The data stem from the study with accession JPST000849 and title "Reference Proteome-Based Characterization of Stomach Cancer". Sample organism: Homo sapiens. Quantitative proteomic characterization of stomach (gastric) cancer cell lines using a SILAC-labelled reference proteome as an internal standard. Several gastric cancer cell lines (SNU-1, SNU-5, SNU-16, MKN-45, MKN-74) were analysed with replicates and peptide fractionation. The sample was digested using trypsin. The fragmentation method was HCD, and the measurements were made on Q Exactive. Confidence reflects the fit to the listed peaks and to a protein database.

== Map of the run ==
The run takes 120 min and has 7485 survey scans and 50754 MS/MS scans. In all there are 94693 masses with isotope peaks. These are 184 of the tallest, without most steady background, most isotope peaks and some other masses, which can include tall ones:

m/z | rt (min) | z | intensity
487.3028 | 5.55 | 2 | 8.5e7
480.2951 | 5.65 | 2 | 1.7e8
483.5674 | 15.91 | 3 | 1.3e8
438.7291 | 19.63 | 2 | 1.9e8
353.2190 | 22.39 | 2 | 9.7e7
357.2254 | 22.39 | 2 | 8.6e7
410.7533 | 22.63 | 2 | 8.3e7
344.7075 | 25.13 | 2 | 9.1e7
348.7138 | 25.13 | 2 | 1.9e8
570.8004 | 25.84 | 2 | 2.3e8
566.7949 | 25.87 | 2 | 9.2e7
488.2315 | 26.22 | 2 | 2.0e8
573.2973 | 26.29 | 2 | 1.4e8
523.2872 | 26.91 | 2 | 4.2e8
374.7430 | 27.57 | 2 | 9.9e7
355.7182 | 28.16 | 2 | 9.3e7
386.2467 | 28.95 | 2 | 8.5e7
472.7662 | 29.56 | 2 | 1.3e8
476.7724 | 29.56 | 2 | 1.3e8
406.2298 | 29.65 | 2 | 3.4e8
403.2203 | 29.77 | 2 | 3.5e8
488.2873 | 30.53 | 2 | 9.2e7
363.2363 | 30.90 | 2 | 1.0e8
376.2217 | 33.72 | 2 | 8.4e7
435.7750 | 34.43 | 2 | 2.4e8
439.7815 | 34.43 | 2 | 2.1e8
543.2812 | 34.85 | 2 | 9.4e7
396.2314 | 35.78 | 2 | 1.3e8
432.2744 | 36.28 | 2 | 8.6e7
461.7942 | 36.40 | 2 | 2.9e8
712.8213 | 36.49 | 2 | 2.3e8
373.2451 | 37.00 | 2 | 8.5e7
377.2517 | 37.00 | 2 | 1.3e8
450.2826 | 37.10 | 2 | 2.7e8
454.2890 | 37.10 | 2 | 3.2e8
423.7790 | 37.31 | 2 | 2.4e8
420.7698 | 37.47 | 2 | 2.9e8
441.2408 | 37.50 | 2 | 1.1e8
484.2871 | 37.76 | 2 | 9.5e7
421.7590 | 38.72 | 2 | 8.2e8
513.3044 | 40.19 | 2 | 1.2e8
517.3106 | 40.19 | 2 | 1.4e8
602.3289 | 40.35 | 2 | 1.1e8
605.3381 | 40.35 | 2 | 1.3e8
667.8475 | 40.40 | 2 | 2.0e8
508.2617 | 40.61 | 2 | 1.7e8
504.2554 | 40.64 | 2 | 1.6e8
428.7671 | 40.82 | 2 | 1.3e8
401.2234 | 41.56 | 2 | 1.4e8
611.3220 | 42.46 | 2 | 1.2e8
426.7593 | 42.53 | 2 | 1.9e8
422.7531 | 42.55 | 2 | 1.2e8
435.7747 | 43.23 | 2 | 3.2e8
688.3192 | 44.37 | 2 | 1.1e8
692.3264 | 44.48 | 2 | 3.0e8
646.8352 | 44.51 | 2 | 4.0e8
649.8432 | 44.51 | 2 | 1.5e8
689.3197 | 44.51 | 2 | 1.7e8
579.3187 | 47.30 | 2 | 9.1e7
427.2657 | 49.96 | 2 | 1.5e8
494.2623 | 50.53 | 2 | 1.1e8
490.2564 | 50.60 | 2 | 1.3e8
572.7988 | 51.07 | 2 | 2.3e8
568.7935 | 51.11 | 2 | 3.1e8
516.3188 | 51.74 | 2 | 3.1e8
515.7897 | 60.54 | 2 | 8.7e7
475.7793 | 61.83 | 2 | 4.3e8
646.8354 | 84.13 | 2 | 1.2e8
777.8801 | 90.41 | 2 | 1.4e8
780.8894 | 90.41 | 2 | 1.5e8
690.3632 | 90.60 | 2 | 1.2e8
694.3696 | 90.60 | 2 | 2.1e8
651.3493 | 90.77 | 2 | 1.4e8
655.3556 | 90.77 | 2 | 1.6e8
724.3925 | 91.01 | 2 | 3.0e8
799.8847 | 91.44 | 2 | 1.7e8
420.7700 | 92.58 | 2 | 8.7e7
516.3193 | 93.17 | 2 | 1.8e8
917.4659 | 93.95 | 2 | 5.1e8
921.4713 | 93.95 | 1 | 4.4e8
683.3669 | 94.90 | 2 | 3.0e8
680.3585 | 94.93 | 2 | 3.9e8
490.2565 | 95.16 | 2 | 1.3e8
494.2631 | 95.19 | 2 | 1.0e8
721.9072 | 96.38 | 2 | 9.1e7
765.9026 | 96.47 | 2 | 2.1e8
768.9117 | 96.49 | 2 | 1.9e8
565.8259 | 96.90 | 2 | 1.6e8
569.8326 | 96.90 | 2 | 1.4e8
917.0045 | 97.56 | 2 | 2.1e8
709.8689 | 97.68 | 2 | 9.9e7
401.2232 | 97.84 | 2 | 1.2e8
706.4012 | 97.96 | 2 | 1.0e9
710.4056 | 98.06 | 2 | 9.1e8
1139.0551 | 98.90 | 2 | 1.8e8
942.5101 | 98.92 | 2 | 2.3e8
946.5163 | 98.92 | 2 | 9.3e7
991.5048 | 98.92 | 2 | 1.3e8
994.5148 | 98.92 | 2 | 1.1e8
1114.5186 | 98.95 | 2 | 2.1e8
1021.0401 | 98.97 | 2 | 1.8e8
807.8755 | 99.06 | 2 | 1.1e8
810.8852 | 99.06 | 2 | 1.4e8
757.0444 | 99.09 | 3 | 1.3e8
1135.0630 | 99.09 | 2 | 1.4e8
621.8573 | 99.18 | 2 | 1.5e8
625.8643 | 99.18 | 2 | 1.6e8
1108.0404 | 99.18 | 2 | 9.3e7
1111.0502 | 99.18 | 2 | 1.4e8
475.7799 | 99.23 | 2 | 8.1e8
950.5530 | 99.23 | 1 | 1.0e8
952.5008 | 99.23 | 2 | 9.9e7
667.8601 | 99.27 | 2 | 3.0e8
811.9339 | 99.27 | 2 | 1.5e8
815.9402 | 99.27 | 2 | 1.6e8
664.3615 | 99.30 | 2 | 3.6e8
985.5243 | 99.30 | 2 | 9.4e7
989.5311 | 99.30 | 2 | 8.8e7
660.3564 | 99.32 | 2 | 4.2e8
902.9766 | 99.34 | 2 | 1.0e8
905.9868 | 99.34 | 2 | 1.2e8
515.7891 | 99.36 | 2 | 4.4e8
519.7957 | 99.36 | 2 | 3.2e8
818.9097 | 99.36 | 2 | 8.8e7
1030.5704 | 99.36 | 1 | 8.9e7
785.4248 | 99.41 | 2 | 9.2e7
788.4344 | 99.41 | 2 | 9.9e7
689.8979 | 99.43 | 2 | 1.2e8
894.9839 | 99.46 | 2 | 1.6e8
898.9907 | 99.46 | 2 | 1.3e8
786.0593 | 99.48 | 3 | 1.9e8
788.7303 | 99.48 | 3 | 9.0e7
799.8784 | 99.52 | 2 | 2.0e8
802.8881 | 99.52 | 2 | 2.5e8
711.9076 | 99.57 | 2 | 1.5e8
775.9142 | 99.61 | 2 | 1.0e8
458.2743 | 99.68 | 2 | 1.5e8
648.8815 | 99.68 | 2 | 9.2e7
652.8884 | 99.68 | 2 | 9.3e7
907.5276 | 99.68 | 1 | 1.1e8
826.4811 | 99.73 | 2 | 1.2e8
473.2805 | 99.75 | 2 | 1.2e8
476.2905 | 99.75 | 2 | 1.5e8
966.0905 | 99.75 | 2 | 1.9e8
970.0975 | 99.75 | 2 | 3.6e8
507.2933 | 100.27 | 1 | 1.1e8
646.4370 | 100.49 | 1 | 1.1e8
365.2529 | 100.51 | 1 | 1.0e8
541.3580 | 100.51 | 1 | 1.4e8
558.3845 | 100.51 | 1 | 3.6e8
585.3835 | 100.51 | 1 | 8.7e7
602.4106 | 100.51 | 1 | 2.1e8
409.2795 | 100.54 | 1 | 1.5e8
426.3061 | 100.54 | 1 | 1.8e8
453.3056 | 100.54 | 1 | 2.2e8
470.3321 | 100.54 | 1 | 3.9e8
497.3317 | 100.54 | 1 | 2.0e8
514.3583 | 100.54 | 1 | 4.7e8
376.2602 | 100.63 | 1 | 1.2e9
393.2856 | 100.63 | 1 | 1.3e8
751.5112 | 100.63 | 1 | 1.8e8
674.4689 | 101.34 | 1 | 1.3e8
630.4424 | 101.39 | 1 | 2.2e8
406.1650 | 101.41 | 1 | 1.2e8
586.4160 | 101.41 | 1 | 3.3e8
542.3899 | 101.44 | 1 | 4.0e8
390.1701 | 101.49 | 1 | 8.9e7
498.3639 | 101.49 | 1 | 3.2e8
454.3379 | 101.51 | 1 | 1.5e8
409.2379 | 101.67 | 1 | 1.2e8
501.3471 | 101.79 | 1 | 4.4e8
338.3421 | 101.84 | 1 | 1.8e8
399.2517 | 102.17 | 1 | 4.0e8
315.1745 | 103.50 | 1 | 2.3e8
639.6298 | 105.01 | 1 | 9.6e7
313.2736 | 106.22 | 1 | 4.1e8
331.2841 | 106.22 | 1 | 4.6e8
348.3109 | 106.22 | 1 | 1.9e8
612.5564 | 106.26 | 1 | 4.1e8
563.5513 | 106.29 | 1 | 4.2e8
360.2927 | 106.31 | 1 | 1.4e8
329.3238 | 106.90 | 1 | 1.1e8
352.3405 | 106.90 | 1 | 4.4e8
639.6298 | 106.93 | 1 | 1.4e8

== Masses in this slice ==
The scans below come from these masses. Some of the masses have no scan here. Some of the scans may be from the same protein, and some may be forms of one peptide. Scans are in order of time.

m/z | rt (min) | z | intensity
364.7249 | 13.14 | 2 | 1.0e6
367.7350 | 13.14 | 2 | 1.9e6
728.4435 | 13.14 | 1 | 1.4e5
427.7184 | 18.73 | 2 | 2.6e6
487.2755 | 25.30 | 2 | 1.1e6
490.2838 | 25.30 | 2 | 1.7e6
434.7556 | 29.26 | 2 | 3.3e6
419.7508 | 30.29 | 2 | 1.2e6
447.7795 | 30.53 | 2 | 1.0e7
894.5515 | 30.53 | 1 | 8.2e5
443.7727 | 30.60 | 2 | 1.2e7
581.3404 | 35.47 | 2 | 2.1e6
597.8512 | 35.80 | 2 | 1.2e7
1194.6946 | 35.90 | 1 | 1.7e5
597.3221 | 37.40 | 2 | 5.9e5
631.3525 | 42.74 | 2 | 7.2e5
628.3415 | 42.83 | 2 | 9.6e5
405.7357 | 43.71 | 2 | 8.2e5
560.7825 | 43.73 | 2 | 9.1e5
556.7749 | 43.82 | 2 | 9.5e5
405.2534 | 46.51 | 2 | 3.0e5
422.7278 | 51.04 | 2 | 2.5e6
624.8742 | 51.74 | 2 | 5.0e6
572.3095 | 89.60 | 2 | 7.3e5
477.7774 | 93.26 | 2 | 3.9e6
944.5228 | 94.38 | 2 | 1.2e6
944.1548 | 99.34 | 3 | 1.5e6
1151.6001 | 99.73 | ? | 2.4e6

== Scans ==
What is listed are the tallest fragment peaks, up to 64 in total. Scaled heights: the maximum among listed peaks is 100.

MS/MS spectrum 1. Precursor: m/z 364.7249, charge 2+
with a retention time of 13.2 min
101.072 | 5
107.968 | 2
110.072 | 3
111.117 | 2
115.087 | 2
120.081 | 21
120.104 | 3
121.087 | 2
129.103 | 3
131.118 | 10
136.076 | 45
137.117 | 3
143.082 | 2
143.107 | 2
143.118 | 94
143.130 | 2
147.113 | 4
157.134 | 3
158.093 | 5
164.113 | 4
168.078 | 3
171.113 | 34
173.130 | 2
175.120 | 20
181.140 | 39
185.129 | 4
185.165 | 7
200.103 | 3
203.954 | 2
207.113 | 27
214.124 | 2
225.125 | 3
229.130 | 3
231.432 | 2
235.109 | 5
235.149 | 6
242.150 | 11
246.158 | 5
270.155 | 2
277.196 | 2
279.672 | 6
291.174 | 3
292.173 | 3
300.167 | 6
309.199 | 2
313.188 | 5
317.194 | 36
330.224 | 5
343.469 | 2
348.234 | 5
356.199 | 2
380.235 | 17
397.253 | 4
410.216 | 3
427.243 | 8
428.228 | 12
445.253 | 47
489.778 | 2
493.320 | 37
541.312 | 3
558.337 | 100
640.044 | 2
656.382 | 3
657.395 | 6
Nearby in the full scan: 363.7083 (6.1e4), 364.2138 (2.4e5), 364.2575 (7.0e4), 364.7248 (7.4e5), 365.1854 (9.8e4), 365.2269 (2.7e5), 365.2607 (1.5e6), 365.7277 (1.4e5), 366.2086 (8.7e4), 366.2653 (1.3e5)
ID: AVLQAAR (prob. 0.99)
Source protein: Hypoxia up-regulated protein 1 (HYOU1, Q9Y4L1) (or a close relative)
Annotation: 101.07 Imm-Q; 115.09 AA-CO internal; 143.08 AA internal; 143.12 a2+; 158.09 y1-NH3+; 171.11 b2+; 175.12 y1+; 200.10 QA internal; 229.13 y2-NH3+; 242.15 LQ internal; 246.16 y2+; 279.67 y5++; 300.17 y3-NH3+; 313.19 LQA internal; 317.19 y3+; 427.24 y4-H2O+; 428.23 y4-NH3+; 445.25 y4+; 541.31 y5-NH3+; 558.34 y5+

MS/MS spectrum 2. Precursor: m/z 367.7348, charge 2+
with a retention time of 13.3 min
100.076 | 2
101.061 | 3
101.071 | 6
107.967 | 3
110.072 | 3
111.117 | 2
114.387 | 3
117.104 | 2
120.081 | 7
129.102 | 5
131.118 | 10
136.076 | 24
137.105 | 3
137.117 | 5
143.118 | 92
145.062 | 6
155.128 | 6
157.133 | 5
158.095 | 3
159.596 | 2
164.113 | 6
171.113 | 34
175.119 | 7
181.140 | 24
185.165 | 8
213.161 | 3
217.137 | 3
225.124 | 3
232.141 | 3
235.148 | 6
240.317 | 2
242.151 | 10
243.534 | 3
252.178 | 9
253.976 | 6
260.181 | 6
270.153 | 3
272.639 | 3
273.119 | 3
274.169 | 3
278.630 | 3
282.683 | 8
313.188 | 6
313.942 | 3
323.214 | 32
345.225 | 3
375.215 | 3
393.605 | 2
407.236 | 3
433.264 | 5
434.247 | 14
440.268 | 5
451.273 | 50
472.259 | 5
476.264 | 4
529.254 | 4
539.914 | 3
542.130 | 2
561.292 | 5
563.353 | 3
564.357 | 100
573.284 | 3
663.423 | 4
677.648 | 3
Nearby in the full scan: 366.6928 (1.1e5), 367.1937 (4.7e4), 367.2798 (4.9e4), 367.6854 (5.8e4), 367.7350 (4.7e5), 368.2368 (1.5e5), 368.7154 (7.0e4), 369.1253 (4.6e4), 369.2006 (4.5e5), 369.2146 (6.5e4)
Compared with scan 1, the neutral mass is about 6.02 Da heavier. The peaks in common include scan 1's b2+. Shifted by that mass: scan 1's y1+ to 181.14, y2+ to 252.18, y3+ to 323.21, y4+ to 451.27, y5+ to 564.36.
ID: AVLQAAR(+6.02) (prob. 0.99)
Source protein: Hypoxia up-regulated protein 1 (HYOU1, Q9Y4L1) (or a close relative)
Annotation: 101.07 Imm-Q; 143.12 a2+; 164.11 y1-NH3+; 171.11 b2+; 181.14 y1+; 185.17 VL-CO internal; 213.16 VL internal; 235.15 y2-NH3+; 242.15 LQ internal; 252.18 y2+; 274.17 y5-NH3++; 282.68 y5++; 313.19 LQA internal; 323.21 y3+; 433.26 y4-H2O+; 434.25 y4-NH3+; 451.27 y4+; 564.36 y5+; 663.42 y6+

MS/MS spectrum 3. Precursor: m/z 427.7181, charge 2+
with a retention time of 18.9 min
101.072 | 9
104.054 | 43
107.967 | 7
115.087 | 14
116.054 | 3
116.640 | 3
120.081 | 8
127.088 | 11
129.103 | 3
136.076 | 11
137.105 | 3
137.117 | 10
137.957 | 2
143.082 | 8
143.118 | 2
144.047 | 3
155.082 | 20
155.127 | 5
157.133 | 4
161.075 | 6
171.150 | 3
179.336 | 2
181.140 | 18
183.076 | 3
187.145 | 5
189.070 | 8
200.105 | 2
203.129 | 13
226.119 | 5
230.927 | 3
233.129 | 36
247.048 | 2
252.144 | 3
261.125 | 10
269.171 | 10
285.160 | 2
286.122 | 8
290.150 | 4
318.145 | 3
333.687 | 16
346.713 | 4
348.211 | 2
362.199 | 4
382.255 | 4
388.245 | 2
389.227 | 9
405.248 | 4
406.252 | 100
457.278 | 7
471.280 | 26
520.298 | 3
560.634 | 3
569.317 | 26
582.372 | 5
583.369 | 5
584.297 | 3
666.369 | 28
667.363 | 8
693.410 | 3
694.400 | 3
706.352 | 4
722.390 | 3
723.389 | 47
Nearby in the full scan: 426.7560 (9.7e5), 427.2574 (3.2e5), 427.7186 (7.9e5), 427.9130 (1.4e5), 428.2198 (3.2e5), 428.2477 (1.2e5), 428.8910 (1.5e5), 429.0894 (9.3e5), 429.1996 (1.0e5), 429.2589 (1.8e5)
ID: MGPYPQR(+6.02) (prob. 0.98)
Source protein: Hypoxia up-regulated protein 1 (HYOU1, Q9Y4L1)
Annotation: 101.07 Imm-Q; 104.05 Imm-M; 127.09 GP-CO internal; 136.08 Imm-Y; 155.08 GP internal; 161.08 a2+; 181.14 y1+; 189.07 b2+; 226.12 PQ internal; 233.13 PY-CO internal; 261.13 PY internal; 285.16 y4++; 286.12 b3+; 318.15 GPY internal; 333.69 y5++; 362.20 y6++; 389.23 y3-NH3+; 406.25 y3+; 569.32 y4+; 666.37 y5+; 723.39 y6+

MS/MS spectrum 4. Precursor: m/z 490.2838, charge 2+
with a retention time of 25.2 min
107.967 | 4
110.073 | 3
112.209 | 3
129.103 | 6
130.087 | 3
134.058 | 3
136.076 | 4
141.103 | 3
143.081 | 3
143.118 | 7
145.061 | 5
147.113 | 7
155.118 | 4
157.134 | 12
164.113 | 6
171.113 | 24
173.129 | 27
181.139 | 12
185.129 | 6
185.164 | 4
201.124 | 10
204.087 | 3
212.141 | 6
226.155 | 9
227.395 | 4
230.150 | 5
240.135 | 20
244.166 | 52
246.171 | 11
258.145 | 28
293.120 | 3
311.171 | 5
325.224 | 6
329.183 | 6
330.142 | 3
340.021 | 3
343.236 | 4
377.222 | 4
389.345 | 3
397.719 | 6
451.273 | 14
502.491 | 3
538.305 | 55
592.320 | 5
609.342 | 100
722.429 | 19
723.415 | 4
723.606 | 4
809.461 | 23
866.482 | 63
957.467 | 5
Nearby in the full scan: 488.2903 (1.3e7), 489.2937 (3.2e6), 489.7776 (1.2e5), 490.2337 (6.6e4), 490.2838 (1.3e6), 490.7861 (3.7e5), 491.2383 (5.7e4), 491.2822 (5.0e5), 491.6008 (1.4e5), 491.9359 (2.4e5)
ID: IGSLASGNVR(+6.02) (prob. 0.99)
Source protein: Activity-dependent neuroprotector homeobox protein (ADNP, Q9H2P0)
Annotation: 143.12 a2+; 145.06 GS internal; 157.13 LA-CO internal; 164.11 y1-NH3+; 171.11 b2+; 173.13 SL-CO internal; 181.14 y1+; 185.13 LA internal; 201.12 SL internal; 230.15 a3+; 240.14 b3-H2O+; 258.15 b3+; 329.18 GSLA internal; 330.14 ASGN internal; 377.22 y3-NH3+; 451.27 y4+; 538.31 y5+; 592.32 y6-NH3+; 609.34 y6+; 722.43 y7+; 809.46 y8+; 866.48 y9+

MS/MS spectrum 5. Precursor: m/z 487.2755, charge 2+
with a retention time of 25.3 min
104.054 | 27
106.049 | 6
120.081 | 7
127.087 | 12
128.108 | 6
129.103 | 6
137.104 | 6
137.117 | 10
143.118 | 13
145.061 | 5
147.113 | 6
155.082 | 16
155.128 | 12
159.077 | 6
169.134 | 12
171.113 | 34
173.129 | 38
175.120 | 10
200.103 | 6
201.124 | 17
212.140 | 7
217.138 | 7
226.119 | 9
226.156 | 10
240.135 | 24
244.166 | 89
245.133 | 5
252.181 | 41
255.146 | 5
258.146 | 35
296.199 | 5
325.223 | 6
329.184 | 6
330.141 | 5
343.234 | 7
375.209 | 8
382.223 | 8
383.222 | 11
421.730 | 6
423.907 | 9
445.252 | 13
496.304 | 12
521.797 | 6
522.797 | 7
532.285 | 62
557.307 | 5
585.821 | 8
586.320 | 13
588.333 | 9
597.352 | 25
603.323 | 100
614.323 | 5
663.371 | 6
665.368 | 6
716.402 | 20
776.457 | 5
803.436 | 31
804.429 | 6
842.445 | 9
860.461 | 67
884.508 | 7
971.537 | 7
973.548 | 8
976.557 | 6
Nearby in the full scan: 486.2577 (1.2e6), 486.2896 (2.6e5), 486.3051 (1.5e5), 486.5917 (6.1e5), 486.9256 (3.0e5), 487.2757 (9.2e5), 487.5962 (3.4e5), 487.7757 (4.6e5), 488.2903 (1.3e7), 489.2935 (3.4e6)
Against scan 4, the neutral mass is about 6.02 Da lighter. Shared peaks include scan 4's b2+ and b3+. Shifted by that mass: scan 4's y1+ to 175.12, y4+ to 445.25, y5+ to 532.29, y6+ to 603.32, y7+ to 716.40.
ID: IGSLASGNVR (prob. 0.99)
Source protein: Activity-dependent neuroprotector homeobox protein (ADNP, Q9H2P0)
Annotation: 143.12 a2+; 145.06 GS internal; 159.08 AS internal; 171.11 b2+; 173.13 SL-CO internal; 175.12 y1+; 201.12 SL internal; 240.14 b3-H2O+; 258.15 b3+; 329.18 GSLA internal; 330.14 ASGN internal; 421.73 y9-H2O++; 445.25 y4+; 532.29 y5+; 586.32 b7+; 603.32 y6+; 716.40 y7+; 803.44 y8+; 842.45 y9-H2O+; 860.46 y9+; 973.55 prec+

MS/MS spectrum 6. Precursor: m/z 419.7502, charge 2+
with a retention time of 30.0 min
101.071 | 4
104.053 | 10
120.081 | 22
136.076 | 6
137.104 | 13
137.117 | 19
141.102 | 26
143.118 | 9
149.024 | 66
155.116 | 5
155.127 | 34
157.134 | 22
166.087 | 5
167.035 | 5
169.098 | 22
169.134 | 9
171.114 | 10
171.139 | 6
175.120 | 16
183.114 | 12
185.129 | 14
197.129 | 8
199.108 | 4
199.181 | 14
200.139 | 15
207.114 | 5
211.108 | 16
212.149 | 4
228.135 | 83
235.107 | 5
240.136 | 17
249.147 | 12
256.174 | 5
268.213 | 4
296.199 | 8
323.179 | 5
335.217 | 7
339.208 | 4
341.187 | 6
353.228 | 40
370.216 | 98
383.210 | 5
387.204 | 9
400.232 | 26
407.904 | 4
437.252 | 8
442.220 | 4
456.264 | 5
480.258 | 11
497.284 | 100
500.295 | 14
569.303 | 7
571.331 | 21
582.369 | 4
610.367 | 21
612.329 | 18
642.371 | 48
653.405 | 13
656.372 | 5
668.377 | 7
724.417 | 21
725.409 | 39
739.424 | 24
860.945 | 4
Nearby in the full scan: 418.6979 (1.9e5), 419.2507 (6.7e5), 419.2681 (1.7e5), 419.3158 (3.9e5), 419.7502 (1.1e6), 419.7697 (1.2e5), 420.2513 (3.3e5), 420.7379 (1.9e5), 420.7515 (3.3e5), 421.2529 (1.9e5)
ID: VPAAFPTK(+8.01) (prob. 0.99)
Source protein: Protein FAM83H (FAM83H, Q6ZRV2)
Annotation: 120.08 Imm-F; 137.12 y1-H2O+; 155.13 y1+; 169.13 a2+; 197.13 b2+; 240.14 PAA internal; 256.17 y2+; 335.22 y3-H2O+; 353.23 y3+; 370.22 y7++; 387.20 PAAF internal; 500.30 y4+; 571.33 y5+; 642.37 y6+; 739.42 y7+

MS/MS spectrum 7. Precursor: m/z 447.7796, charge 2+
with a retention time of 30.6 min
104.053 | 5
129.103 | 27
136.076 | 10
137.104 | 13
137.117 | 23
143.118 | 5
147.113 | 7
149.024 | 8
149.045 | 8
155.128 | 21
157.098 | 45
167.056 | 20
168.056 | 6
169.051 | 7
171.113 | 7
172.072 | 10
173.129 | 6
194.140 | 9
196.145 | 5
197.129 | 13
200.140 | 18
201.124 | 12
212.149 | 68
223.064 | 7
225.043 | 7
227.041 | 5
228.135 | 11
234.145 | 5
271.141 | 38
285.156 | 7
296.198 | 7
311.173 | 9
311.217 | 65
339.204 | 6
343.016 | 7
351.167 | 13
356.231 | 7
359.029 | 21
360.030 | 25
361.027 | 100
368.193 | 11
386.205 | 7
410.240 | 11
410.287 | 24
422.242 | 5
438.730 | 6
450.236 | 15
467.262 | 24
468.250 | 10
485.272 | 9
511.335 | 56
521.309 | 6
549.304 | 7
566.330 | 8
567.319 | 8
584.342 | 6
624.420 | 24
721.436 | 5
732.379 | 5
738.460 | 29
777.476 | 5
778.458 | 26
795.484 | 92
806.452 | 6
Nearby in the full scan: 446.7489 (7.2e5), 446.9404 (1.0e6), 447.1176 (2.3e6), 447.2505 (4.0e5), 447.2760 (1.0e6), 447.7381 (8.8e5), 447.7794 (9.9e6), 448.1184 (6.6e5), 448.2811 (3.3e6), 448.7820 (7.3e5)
ID: VGNLTVVGK(+8.01) (prob. 0.99)
Source protein: Aspartate aminotransferase, cytoplasmic (GOT1, P17174)
Annotation: 129.10 a2+; 137.12 y1-H2O+; 155.13 y1+; 157.10 b2+; 172.07 GN internal; 173.13 TV-CO internal; 194.14 y2-H2O+; 200.14 NL-CO internal; 201.12 TV internal; 212.15 y2+; 228.14 NL internal; 271.14 b3+; 285.16 GNL internal; 311.22 y3+; 386.21 GNLT internal; 410.29 y4+; 467.26 b5-H2O+; 468.25 b5-NH3+; 485.27 b5+; 511.34 y5+; 566.33 b6-H2O+; 567.32 b6-NH3+; 584.34 b6+; 624.42 y6+; 721.44 y7-NH3+; 738.46 y7+; 777.48 y8-H2O+; 778.46 y8-NH3+; 795.48 y8+

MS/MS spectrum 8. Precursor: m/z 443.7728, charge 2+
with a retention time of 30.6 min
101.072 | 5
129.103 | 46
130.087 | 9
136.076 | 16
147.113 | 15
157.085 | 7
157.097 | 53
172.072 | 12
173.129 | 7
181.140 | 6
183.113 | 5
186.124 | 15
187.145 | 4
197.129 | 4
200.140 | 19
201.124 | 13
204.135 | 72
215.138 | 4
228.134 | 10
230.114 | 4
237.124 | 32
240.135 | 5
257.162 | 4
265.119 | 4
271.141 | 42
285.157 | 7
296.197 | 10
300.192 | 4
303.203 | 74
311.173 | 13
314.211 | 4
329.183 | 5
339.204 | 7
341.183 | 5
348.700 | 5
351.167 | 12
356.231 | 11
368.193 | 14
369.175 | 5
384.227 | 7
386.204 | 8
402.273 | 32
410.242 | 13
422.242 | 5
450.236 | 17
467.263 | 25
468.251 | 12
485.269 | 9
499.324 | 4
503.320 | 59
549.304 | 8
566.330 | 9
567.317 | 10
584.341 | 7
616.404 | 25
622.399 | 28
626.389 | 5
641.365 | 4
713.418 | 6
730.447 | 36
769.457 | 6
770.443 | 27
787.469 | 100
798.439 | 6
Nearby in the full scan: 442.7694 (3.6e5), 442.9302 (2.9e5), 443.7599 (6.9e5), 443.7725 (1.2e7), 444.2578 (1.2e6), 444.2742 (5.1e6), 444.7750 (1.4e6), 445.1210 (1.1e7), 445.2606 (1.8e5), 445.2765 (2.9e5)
Relative to scan 7, this peptide measures about 8.01 Da lighter. Shared peaks include scan 7's b2+, b3+, b5+ and b6+. Shifted by that mass: that scan's y1+ to 147.11, y2+ to 204.14, y3+ to 303.20, y4+ to 402.27, y5+ to 503.32.
ID: VGNLTVVGK (prob. 0.99)
Source protein: Aspartate aminotransferase, cytoplasmic (GOT1, P17174)
Annotation: 129.10 a2+; 130.09 y1-NH3+; 147.11 y1+; 157.10 b2+; 172.07 GN internal; 173.13 TV-CO internal; 183.11 TV-H2O internal; 186.12 y2-H2O+; 187.15 LT-CO internal; 197.13 LT-H2O internal; 200.14 NL-CO internal; 201.12 TV internal; 204.14 y2+; 215.14 LT internal; 228.13 NL internal; 271.14 b3+; 285.16 GNL internal; 296.20 LTV-H2O internal; 300.19 y6-NH3++; 303.20 y3+; 311.17 NLT-H2O internal; 314.21 LTV internal; 329.18 NLT internal; 356.23 a4+; 384.23 b4+; 386.20 GNLT internal; 402.27 y4+; 467.26 b5-H2O+; 468.25 b5-NH3+; 485.27 b5+; 503.32 y5+; 566.33 b6-H2O+; 567.32 b6-NH3+; 584.34 b6+; 616.40 y6+; 713.42 y7-NH3+; 730.45 y7+; 769.46 y8-H2O+; 770.44 y8-NH3+; 787.47 y8+

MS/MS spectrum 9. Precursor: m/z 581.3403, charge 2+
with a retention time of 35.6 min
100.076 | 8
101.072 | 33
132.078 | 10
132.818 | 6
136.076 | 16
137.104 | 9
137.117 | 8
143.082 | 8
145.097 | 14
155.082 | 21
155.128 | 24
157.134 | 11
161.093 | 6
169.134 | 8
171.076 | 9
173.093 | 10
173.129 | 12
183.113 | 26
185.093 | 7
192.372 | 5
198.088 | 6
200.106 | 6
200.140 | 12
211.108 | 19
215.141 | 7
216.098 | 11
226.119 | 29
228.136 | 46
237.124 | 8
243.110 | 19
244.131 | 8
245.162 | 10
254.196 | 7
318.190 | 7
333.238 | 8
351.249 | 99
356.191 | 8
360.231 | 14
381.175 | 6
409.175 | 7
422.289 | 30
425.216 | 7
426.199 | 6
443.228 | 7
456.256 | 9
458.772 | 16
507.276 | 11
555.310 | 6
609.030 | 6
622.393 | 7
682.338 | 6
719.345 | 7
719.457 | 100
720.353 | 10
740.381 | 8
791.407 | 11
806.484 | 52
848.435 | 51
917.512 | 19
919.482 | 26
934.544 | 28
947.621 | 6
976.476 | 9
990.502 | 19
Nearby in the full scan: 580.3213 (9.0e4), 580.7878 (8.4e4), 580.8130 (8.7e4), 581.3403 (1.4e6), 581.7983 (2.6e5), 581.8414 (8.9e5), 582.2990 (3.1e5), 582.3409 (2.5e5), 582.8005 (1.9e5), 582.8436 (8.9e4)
ID: LNQSPSLAPVK(+8.01) (prob. 0.99)
Source protein: Activity-dependent neuroprotector homeobox protein (ADNP, Q9H2P0)
Annotation: 101.07 Imm-Q; 137.12 y1-H2O+; 155.13 y1+; 185.09 SP internal; 198.09 QS-H2O internal; 200.14 a2+; 211.11 b2-NH3+; 216.10 QS internal; 228.14 b2+; 243.11 NQ internal; 254.20 y2+; 333.24 y3-H2O+; 351.25 y3+; 356.19 b3+; 360.23 y7++; 422.29 y4+; 425.22 b4-H2O+; 426.20 b4-NH3+; 443.23 b4+; 458.77 y9-H2O++; 622.39 y6+; 719.46 y7+; 740.38 b7+; 806.48 y8+; 917.51 y9-NH3+; 934.54 y9+

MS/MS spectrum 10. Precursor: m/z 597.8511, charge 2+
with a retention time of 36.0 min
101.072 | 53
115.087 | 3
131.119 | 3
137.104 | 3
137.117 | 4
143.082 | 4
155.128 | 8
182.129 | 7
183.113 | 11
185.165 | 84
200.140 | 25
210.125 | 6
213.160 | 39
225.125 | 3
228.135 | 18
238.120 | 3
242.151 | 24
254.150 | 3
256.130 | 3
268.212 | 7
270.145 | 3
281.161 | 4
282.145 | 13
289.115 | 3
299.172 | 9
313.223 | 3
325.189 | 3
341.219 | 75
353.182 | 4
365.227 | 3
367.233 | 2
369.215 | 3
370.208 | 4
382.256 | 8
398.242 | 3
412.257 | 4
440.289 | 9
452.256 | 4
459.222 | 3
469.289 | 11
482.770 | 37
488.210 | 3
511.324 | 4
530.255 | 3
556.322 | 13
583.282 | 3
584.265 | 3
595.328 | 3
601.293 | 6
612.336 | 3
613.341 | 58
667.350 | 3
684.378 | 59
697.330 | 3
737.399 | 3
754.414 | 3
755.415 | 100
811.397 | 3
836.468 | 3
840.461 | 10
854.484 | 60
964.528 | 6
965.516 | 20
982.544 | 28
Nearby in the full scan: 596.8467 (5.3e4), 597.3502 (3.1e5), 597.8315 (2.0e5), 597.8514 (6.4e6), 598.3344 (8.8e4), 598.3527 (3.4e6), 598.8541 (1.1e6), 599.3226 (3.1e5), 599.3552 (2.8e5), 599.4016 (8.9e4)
ID: VIQVAAGSSNLK(+8.01) (prob. 0.99)
Source protein: Aldehyde dehydrogenase, mitochondrial (ALDH2, P05091)
Annotation: 101.07 Imm-Q; 115.09 AA-CO internal; 137.12 y1-H2O+; 143.08 AA internal; 155.13 y1+; 185.17 a2+; 200.14 QV-CO internal; 213.16 b2+; 228.14 QV internal; 242.15 IQ internal; 268.21 y2+; 289.12 SSN internal; 299.17 QVA internal; 313.22 a3+; 341.22 b3+; 365.23 y3-NH3+; 370.21 QVAA internal; 382.26 y3+; 412.26 IQVA internal; 440.29 b4+; 452.26 y4-NH3+; 469.29 y4+; 482.77 y10-H2O++; 511.32 b5+; 556.32 y5+; 595.33 y6-H2O+; 613.34 y6+; 667.35 y7-NH3+; 684.38 y7+; 737.40 y8-H2O+; 755.42 y8+; 836.47 y9-H2O+; 854.48 y9+; 964.53 y10-H2O+; 965.52 y10-NH3+; 982.54 y10+

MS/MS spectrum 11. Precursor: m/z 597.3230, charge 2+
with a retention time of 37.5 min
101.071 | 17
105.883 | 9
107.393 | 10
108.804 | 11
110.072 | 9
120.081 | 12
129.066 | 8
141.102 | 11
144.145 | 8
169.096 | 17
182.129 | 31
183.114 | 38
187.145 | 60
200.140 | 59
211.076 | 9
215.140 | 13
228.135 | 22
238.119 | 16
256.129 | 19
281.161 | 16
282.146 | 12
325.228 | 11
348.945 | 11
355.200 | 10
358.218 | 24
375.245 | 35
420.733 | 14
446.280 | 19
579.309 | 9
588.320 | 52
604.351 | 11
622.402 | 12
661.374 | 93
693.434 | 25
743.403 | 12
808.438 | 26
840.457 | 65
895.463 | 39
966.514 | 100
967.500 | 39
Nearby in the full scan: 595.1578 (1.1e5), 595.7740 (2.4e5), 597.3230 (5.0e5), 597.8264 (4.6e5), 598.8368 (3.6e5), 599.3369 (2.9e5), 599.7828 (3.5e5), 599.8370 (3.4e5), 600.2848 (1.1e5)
ID: QVASFGSAAPPR(+6.02) (prob. 0.99)
Source protein: Protein mono-ADP-ribosyltransferase PARP4 (PARP4, Q9UKK3)
Annotation: 101.07 a1+; 120.08 Imm-F; 141.10 AP-CO internal; 169.10 AP internal; 200.14 a2+; 228.14 b2+; 281.16 b3-H2O+; 282.15 b3-NH3+; 358.22 y3-NH3+; 375.25 y3+; 446.28 y4+; 588.32 prec-H2O++; 604.35 y6+; 661.37 y7+; 808.44 y8+; 895.46 y9+; 966.51 y10+

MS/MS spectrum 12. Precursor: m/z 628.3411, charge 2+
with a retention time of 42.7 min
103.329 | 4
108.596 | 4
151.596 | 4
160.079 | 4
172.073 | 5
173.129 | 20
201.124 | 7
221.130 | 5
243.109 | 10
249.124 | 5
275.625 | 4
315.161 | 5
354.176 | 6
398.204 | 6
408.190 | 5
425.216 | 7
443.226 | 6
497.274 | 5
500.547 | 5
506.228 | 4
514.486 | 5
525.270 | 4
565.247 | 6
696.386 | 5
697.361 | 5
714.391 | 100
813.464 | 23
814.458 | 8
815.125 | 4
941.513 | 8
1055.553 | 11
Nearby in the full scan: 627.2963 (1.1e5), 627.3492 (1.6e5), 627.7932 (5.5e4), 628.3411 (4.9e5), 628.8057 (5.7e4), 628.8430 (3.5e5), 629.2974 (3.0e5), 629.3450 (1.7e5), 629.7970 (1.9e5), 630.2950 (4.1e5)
ID: SLNGAVPLGSNAR (prob. 0.90)
Source protein: Activity-dependent neuroprotector homeobox protein (ADNP, Q9H2P0)
Annotation: 172.07 NG internal; 173.13 a2+; 201.12 b2+; 243.11 NGA internal; 315.16 b3+; 354.18 b4-H2O+; 425.22 b5-H2O+; 443.23 b5+; 525.27 b6-NH3+; 696.39 y7-H2O+; 697.36 y7-NH3+; 714.39 y7+; 813.46 y8+; 941.51 y10+; 1055.55 y11+

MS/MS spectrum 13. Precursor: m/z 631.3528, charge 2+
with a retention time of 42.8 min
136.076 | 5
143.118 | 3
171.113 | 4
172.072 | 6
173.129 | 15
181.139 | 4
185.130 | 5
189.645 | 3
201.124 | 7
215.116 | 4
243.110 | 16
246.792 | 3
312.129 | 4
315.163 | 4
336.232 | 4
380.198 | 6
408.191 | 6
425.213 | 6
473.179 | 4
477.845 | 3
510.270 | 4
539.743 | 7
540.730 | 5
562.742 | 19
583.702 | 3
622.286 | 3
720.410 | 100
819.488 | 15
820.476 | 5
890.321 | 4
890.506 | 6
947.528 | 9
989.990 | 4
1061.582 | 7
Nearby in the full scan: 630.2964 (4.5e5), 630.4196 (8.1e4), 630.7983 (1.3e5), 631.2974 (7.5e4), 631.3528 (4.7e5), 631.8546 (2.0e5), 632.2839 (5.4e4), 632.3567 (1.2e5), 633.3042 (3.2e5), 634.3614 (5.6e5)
Against scan 12, the neutral mass is about 6.02 Da heavier. The peaks in common include scan 12's b2+ and b3+. Shifted by that mass: that scan's y7+ to 720.41, y8+ to 819.49, y10+ to 947.53, y11+ to 1061.58.
ID: SLNGAVPLGSNAR(+6.02) (prob. 0.99)
Source protein: Activity-dependent neuroprotector homeobox protein (ADNP, Q9H2P0)
Annotation: 143.12 AV-CO internal; 171.11 AV internal; 172.07 NG internal; 173.13 a2+; 181.14 y1+; 201.12 b2+; 243.11 NGA internal; 315.16 b3+; 425.21 b5-H2O+; 510.27 y5+; 720.41 y7+; 819.49 y8+; 890.51 y9+; 947.53 y10+; 1061.58 y11+

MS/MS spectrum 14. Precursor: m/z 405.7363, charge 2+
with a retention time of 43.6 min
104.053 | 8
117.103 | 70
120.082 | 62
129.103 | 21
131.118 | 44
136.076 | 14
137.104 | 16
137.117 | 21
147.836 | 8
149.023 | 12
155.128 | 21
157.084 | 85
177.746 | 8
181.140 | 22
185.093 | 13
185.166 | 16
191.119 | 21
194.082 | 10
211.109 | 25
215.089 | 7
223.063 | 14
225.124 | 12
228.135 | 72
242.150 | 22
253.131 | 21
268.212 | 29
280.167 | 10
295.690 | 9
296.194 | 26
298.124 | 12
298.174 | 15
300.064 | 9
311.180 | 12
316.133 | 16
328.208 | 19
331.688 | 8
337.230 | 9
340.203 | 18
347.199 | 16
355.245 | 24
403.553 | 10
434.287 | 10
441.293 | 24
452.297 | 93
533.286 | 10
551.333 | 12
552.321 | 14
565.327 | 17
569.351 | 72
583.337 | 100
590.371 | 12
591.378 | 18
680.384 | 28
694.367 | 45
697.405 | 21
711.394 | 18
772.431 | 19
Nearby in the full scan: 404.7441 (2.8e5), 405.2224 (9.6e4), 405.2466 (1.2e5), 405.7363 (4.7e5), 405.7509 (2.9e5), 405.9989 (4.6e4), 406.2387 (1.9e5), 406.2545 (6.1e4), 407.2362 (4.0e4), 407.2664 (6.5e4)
ID: VQMPSLK(+8.01) (prob. 0.99)
Source protein: Protein AHNAK2 (AHNAK2, Q8IVF2)
Annotation: 104.05 Imm-M; 137.12 y1-H2O+; 155.13 y1+; 211.11 b2-NH3+; 228.14 b2+; 268.21 y2+; 298.12 MPS-H2O internal; 316.13 MPS internal; 337.23 y3-H2O+; 347.20 y6-H2O++; 355.25 y3+; 434.29 y4-H2O+; 452.30 y4+; 565.33 y5-H2O+; 583.34 y5+; 694.37 y6-NH3+; 711.39 y6+

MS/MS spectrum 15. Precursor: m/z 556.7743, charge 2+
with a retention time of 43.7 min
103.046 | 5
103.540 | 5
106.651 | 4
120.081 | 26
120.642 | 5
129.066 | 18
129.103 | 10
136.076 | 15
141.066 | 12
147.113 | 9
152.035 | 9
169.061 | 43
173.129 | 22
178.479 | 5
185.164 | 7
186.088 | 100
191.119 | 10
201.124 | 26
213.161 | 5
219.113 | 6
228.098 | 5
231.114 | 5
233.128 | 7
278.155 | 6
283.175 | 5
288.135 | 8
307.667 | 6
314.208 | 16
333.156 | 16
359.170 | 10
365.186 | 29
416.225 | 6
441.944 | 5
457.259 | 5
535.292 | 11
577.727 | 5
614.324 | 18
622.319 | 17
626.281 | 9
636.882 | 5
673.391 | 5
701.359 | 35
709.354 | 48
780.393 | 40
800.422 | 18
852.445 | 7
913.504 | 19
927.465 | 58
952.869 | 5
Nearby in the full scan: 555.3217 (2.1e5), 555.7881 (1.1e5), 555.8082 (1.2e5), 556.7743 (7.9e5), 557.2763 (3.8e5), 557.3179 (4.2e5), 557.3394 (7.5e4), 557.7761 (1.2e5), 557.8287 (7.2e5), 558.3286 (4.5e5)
ID: GQFASSGLSMK (prob. 0.99)
Source protein: Conserved oligomeric Golgi complex subunit 1 (COG1, Q8WTW3)
Annotation: 120.08 Imm-F; 129.10 y1-H2O+; 147.11 y1+; 169.06 b2-NH3+; 173.13 LS-CO internal; 186.09 b2+; 191.12 FA-CO internal; 201.12 LS internal; 219.11 FA internal; 278.16 y2+; 333.16 b3+; 365.19 y3+; 535.29 y5+; 622.32 y6+; 709.35 y7+; 780.39 y8+; 927.47 y9+

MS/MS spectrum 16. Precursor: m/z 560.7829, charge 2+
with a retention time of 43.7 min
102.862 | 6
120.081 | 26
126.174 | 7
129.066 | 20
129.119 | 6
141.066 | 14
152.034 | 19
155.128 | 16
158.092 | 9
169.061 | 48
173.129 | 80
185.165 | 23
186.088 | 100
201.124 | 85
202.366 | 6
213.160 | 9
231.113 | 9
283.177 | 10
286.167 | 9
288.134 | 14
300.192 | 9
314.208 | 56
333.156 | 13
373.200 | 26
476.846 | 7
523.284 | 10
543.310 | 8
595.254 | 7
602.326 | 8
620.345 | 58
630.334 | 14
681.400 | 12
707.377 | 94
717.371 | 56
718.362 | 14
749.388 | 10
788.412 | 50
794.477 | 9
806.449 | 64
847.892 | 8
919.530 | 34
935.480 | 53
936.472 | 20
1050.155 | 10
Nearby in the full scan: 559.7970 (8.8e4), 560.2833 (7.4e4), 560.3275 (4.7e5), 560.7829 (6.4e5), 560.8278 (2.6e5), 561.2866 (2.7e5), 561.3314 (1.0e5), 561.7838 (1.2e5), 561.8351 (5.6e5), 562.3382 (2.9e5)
Relative to scan 15, the neutral mass is about 8.02 Da heavier. The peaks in common include scan 15's b2+ and b3+. Shifted by that mass: scan 15's y1+ to 155.13, y2+ to 286.17, y3+ to 373.20, y5+ to 543.31, y6+ to 630.33.
ID: GQFASSGLSMK(+8.01) (prob. 0.99)
Source protein: Conserved oligomeric Golgi complex subunit 1 (COG1, Q8WTW3)
Annotation: 120.08 Imm-F; 155.13 y1+; 158.09 a2+; 169.06 b2-NH3+; 186.09 b2+; 286.17 y2+; 333.16 b3+; 373.20 y3+; 543.31 y5+; 630.33 y6+; 717.37 y7+; 788.41 y8+; 935.48 y9+

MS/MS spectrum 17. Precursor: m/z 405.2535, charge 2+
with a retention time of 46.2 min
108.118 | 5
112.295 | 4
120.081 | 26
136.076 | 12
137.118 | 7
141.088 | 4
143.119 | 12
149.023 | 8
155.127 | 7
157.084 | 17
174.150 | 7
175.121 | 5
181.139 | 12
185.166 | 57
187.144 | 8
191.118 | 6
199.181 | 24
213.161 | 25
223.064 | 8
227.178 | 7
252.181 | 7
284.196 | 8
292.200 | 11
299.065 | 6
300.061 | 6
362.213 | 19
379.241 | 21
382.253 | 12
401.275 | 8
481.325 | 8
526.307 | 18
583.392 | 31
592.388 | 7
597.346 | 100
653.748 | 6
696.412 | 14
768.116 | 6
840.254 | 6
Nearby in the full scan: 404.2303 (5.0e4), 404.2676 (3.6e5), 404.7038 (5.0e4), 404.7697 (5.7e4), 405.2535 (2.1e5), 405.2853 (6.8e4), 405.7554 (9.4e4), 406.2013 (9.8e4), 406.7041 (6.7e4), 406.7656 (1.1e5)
ID: LVAFPTR(+6.02) (prob. 0.99)
Source protein: Guided entry of tail-anchored proteins factor 1 (GET1, O00258)
Annotation: 120.08 Imm-F; 181.14 y1+; 185.17 a2+; 213.16 b2+; 284.20 b3+; 362.21 y3-NH3+; 379.24 y3+; 526.31 y4+; 597.35 y5+; 696.41 y6+

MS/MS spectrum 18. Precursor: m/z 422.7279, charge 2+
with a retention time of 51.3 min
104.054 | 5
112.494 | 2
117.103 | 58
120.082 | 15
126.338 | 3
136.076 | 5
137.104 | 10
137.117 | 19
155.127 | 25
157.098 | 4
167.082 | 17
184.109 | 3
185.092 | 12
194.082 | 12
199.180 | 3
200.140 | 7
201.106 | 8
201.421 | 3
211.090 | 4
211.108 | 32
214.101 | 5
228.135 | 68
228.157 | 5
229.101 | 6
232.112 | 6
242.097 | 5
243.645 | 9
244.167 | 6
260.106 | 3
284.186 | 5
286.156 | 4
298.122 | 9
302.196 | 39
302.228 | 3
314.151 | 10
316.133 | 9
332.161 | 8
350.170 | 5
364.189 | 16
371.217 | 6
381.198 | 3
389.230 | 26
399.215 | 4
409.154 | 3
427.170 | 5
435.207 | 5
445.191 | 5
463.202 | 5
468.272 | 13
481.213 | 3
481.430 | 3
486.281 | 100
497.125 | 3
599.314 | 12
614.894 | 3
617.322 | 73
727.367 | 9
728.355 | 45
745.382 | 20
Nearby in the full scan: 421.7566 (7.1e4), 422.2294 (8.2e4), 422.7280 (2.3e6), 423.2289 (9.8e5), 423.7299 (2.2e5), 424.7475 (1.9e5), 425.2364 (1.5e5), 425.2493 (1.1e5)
ID: VQMPSFK(+8.01) (prob. 0.99)
Source protein: Protein AHNAK2 (AHNAK2, Q8IVF2)
Annotation: 104.05 Imm-M; 120.08 Imm-F; 137.12 y1-H2O+; 155.13 y1+; 157.10 PS-CO internal; 167.08 PS-H2O internal; 185.09 PS internal; 200.14 a2+; 201.11 MP-CO internal; 211.11 b2-NH3+; 228.14 b2+; 229.10 MP internal; 232.11 QM-CO internal; 243.65 y4++; 260.11 QM internal; 284.19 y2-H2O+; 298.12 MPS-H2O internal; 302.20 y2+; 314.15 PSF-H2O internal; 316.13 MPS internal; 332.16 PSF internal; 364.19 y6-H2O++; 371.22 y3-H2O+; 389.23 y3+; 463.20 MPSF internal; 468.27 y4-H2O+; 486.28 y4+; 599.31 y5-H2O+; 617.32 y5+; 727.37 y6-H2O+; 728.36 y6-NH3+; 745.38 y6+

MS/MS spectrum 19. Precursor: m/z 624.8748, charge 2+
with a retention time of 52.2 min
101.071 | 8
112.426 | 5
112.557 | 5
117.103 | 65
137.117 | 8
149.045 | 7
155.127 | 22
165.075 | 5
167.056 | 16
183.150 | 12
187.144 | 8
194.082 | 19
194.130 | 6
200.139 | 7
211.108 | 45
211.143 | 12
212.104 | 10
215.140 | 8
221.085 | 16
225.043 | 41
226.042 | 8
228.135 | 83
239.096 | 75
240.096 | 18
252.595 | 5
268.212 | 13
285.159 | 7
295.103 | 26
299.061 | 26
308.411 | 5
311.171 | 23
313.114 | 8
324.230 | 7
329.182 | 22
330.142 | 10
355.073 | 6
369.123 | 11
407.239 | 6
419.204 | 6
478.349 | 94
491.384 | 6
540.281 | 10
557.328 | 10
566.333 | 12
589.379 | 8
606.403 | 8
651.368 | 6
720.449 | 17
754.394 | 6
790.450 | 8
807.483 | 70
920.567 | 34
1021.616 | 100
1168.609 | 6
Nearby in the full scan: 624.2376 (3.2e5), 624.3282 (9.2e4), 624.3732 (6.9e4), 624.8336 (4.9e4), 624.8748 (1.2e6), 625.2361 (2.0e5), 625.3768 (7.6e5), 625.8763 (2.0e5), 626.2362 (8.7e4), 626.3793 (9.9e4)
ID: VQTLSNQPLLK(+8.01) (prob. 0.99)
Source protein: Cell cycle and apoptosis regulator protein 2 (CCAR2, Q8N163)
Annotation: 101.07 Imm-Q; 137.12 y1-H2O+; 155.13 y1+; 183.15 PL-CO internal; 187.14 TL-CO internal; 200.14 a2+; 211.11 b2-NH3+; 211.14 PL internal; 215.14 TL internal; 228.14 b2+; 268.21 y2+; 311.17 b3-H2O+; 324.23 PLL internal; 329.18 b3+; 330.14 SNQ internal; 478.35 y4+; 566.33 y10-H2O++; 589.38 y5-NH3+; 606.40 y5+; 720.45 y6+; 790.45 y7-NH3+; 807.48 y7+; 920.57 y8+; 1021.62 y9+

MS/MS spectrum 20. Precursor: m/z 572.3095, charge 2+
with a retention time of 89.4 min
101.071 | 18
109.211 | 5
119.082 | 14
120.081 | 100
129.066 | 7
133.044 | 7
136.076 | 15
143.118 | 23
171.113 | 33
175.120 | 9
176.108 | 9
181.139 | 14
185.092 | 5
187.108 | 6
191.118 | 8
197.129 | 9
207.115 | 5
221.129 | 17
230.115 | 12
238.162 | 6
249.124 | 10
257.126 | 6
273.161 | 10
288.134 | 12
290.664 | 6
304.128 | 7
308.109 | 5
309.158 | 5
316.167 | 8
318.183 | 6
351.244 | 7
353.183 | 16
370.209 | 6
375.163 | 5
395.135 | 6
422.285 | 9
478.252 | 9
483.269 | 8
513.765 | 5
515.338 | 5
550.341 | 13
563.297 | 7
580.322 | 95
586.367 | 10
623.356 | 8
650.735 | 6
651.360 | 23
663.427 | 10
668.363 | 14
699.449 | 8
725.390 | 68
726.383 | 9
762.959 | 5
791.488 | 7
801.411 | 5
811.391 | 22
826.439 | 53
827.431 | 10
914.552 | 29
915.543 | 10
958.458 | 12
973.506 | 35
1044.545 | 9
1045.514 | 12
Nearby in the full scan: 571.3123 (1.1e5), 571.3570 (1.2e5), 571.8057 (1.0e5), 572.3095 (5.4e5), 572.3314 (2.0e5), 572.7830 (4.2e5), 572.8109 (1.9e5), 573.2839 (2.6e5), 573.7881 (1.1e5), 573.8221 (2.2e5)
ID: VAFTGSTEIGR(+6.02) (prob. 0.99)
Source protein: Aldehyde dehydrogenase, mitochondrial (ALDH2, P05091)
Annotation: 120.08 Imm-F; 143.12 a2+; 171.11 b2+; 181.14 y1+; 221.13 FT-CO internal; 238.16 y2+; 249.12 FT internal; 318.18 b3+; 351.24 y3+; 478.25 y9-H2O++; 513.77 y10-H2O++; 668.36 y6+; 725.39 y7+; 826.44 y8+; 973.51 y9+; 1044.55 y10+

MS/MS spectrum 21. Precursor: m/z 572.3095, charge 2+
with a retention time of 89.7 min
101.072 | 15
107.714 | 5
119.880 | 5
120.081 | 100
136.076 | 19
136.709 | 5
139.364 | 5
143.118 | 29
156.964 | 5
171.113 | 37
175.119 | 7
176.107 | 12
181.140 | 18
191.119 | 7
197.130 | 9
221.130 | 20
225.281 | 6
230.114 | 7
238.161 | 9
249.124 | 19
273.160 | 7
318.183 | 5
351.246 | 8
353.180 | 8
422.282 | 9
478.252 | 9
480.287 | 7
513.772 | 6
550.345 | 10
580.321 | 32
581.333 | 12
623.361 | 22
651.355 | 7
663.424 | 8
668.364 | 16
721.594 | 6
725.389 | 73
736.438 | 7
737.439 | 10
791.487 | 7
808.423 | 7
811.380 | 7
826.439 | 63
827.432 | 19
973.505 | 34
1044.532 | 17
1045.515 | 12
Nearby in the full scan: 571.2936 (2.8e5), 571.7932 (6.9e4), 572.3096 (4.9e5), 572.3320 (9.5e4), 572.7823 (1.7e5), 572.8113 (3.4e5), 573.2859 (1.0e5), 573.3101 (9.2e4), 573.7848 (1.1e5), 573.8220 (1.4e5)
Same precursor as scan 20 and at about the same time. Shared peaks include that scan's y1+, y2+, y3+, y6+, y7+, y8+, y9+ and y10+.
ID: VAFTGSTEIGR(+6.02) (prob. 0.99)
Source protein: Aldehyde dehydrogenase, mitochondrial (ALDH2, P05091)
Annotation: 120.08 Imm-F; 143.12 a2+; 171.11 b2+; 181.14 y1+; 221.13 y2-NH3+; 238.16 y2+; 249.12 FT internal; 318.18 b3+; 351.25 y3+; 478.25 y9-H2O++; 480.29 y4+; 513.77 y10-H2O++; 581.33 y5+; 668.36 y6+; 725.39 y7+; 808.42 y8-H2O+; 826.44 y8+; 973.51 y9+; 1044.53 y10+

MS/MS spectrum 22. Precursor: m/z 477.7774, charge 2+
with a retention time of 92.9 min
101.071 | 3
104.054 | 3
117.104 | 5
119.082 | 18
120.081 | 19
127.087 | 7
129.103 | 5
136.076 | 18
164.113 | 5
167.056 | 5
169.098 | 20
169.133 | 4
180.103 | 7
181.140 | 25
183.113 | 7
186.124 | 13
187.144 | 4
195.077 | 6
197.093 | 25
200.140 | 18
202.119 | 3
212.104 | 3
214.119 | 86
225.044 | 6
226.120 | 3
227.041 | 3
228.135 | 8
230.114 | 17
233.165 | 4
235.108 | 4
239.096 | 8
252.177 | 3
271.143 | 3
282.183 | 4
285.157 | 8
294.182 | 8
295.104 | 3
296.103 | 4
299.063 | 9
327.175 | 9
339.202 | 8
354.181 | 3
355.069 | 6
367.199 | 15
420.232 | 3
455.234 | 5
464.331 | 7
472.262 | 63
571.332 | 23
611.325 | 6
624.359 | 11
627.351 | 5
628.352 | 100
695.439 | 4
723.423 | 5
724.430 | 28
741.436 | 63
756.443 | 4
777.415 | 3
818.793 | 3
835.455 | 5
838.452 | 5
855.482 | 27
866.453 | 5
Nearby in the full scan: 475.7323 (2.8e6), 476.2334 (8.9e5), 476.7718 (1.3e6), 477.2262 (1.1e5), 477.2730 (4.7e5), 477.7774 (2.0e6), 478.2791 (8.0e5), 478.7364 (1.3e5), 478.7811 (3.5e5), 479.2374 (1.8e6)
ID: VNLGVGAYR(+6.02) (prob. 0.99)
Source protein: Aspartate aminotransferase, cytoplasmic (GOT1, P17174)
Annotation: 136.08 Imm-Y; 164.11 y1-NH3+; 181.14 y1+; 186.12 a2+; 197.09 b2-NH3+; 200.14 NL-CO internal; 214.12 b2+; 228.14 NL internal; 235.11 AY internal; 285.16 NLG internal; 327.18 y2-NH3+; 367.20 b4-NH3+; 455.23 y4-NH3+; 472.26 y4+; 571.33 y5+; 611.33 y6-NH3+; 628.35 y6+; 741.44 y7+; 838.45 y8-NH3+; 855.48 y8+

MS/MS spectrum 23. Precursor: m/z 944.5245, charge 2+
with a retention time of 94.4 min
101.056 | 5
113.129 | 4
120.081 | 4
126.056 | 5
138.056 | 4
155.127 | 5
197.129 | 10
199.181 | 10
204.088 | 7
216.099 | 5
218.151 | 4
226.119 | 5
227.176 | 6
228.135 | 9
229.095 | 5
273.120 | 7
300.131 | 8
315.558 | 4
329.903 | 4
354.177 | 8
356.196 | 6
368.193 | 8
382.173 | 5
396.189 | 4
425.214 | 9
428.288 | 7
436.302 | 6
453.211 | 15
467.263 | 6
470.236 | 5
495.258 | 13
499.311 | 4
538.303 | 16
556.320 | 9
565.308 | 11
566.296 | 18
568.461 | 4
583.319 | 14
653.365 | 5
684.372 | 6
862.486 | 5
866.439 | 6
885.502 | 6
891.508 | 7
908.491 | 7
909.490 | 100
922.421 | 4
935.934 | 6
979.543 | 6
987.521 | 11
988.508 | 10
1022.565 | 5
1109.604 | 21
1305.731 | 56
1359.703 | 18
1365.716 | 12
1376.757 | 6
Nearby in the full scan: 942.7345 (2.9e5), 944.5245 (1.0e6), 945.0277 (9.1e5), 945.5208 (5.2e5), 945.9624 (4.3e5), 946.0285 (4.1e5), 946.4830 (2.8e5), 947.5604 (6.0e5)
ID: LGLGGNAPVSIPQQSQSVK(+8.01) (prob. 0.90)
Source protein: Activity-dependent neuroprotector homeobox protein (ADNP, Q9H2P0)
Annotation: 155.13 y1+; 197.13 PV internal; 216.10 QS internal; 226.12 PQ internal; 228.14 GLG internal; 229.10 GGN internal; 300.13 GGNA internal; 354.18 PQQ internal; 467.26 IPQQ internal; 495.26 b6-NH3+; 538.30 y5-H2O+; 556.32 y5+; 565.31 b7-H2O+; 566.30 b7-NH3+; 583.32 b7+; 653.37 y12++; 684.37 y6+; 909.49 y8+; 979.54 b11+; 1022.57 y9+; 1109.60 y10+; 1305.73 y12+; 1376.76 y13+

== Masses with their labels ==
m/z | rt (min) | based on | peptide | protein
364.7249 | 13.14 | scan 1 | AVLQAAR | HYOU1 (or a close relative)
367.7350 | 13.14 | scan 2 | AVLQAAR(+6.02) | HYOU1 (or a close relative)
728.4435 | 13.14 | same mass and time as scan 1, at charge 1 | AVLQAAR | HYOU1 (or a close relative)
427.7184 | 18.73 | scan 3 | MGPYPQR(+6.02) | HYOU1
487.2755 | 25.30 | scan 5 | IGSLASGNVR | ADNP
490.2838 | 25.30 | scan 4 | IGSLASGNVR(+6.02) | ADNP
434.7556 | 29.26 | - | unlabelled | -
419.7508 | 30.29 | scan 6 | VPAAFPTK(+8.01) | FAM83H
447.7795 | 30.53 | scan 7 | VGNLTVVGK(+8.01) | GOT1
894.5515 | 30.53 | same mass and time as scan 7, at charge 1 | VGNLTVVGK(+8.01) | GOT1
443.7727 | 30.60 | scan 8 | VGNLTVVGK | GOT1
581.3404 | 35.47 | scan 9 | LNQSPSLAPVK(+8.01) | ADNP
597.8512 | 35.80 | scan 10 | VIQVAAGSSNLK(+8.01) | ALDH2
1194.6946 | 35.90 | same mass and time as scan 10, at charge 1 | VIQVAAGSSNLK(+8.01) | ALDH2
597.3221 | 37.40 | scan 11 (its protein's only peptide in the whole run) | QVASFGSAAPPR(+6.02) | PARP4 (rests on one peptide)
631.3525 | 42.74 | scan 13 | SLNGAVPLGSNAR(+6.02) | ADNP
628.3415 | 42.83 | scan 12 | SLNGAVPLGSNAR | ADNP
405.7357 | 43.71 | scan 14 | VQMPSLK(+8.01) | AHNAK2
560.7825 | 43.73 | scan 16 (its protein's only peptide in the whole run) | GQFASSGLSMK(+8.01) | COG1 (rests on one peptide)
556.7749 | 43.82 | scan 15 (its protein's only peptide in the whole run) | GQFASSGLSMK | COG1 (rests on one peptide)
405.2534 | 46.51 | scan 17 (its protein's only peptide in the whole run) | LVAFPTR(+6.02) | GET1 (rests on one peptide)
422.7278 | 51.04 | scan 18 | VQMPSFK(+8.01) | AHNAK2
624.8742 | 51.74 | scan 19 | VQTLSNQPLLK(+8.01) | CCAR2
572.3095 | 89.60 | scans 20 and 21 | VAFTGSTEIGR(+6.02) | ALDH2
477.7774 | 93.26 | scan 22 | VNLGVGAYR(+6.02) | GOT1
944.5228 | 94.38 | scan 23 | LGLGGNAPVSIPQQSQSVK(+8.01) | ADNP
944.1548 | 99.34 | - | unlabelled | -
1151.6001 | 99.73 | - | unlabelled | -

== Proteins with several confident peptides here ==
- Scans 1, 2 and 3: 2 peptides of Hypoxia up-regulated protein 1 (HYOU1, Q9Y4L1). These scans cover residues 187-193 and 473-479 of its 999 residues. 1 of the peptides could also come from a close relative.
- Scans 4, 5, 9, 12, 13 and 23: 4 peptides of Activity-dependent neuroprotector homeobox protein (ADNP, Q9H2P0). These scans cover residues 204-216, 287-296, 349-367 and 706-716 of its 1102 residues.
- Scans 7, 8 and 22: 2 peptides of Aspartate aminotransferase, cytoplasmic (GOT1, P17174). These scans cover residues 34-42 and 268-276 of its 413 residues.
- Scans 10, 20 and 21: 2 peptides of Aldehyde dehydrogenase, mitochondrial (ALDH2, P05091). These scans cover residues 258-280 of its 517 residues.
- Scans 14 and 18: 2 peptides of Protein AHNAK2 (AHNAK2, Q8IVF2). These scans cover residues 1249-1255 and 1579-1585 of its 5795 residues.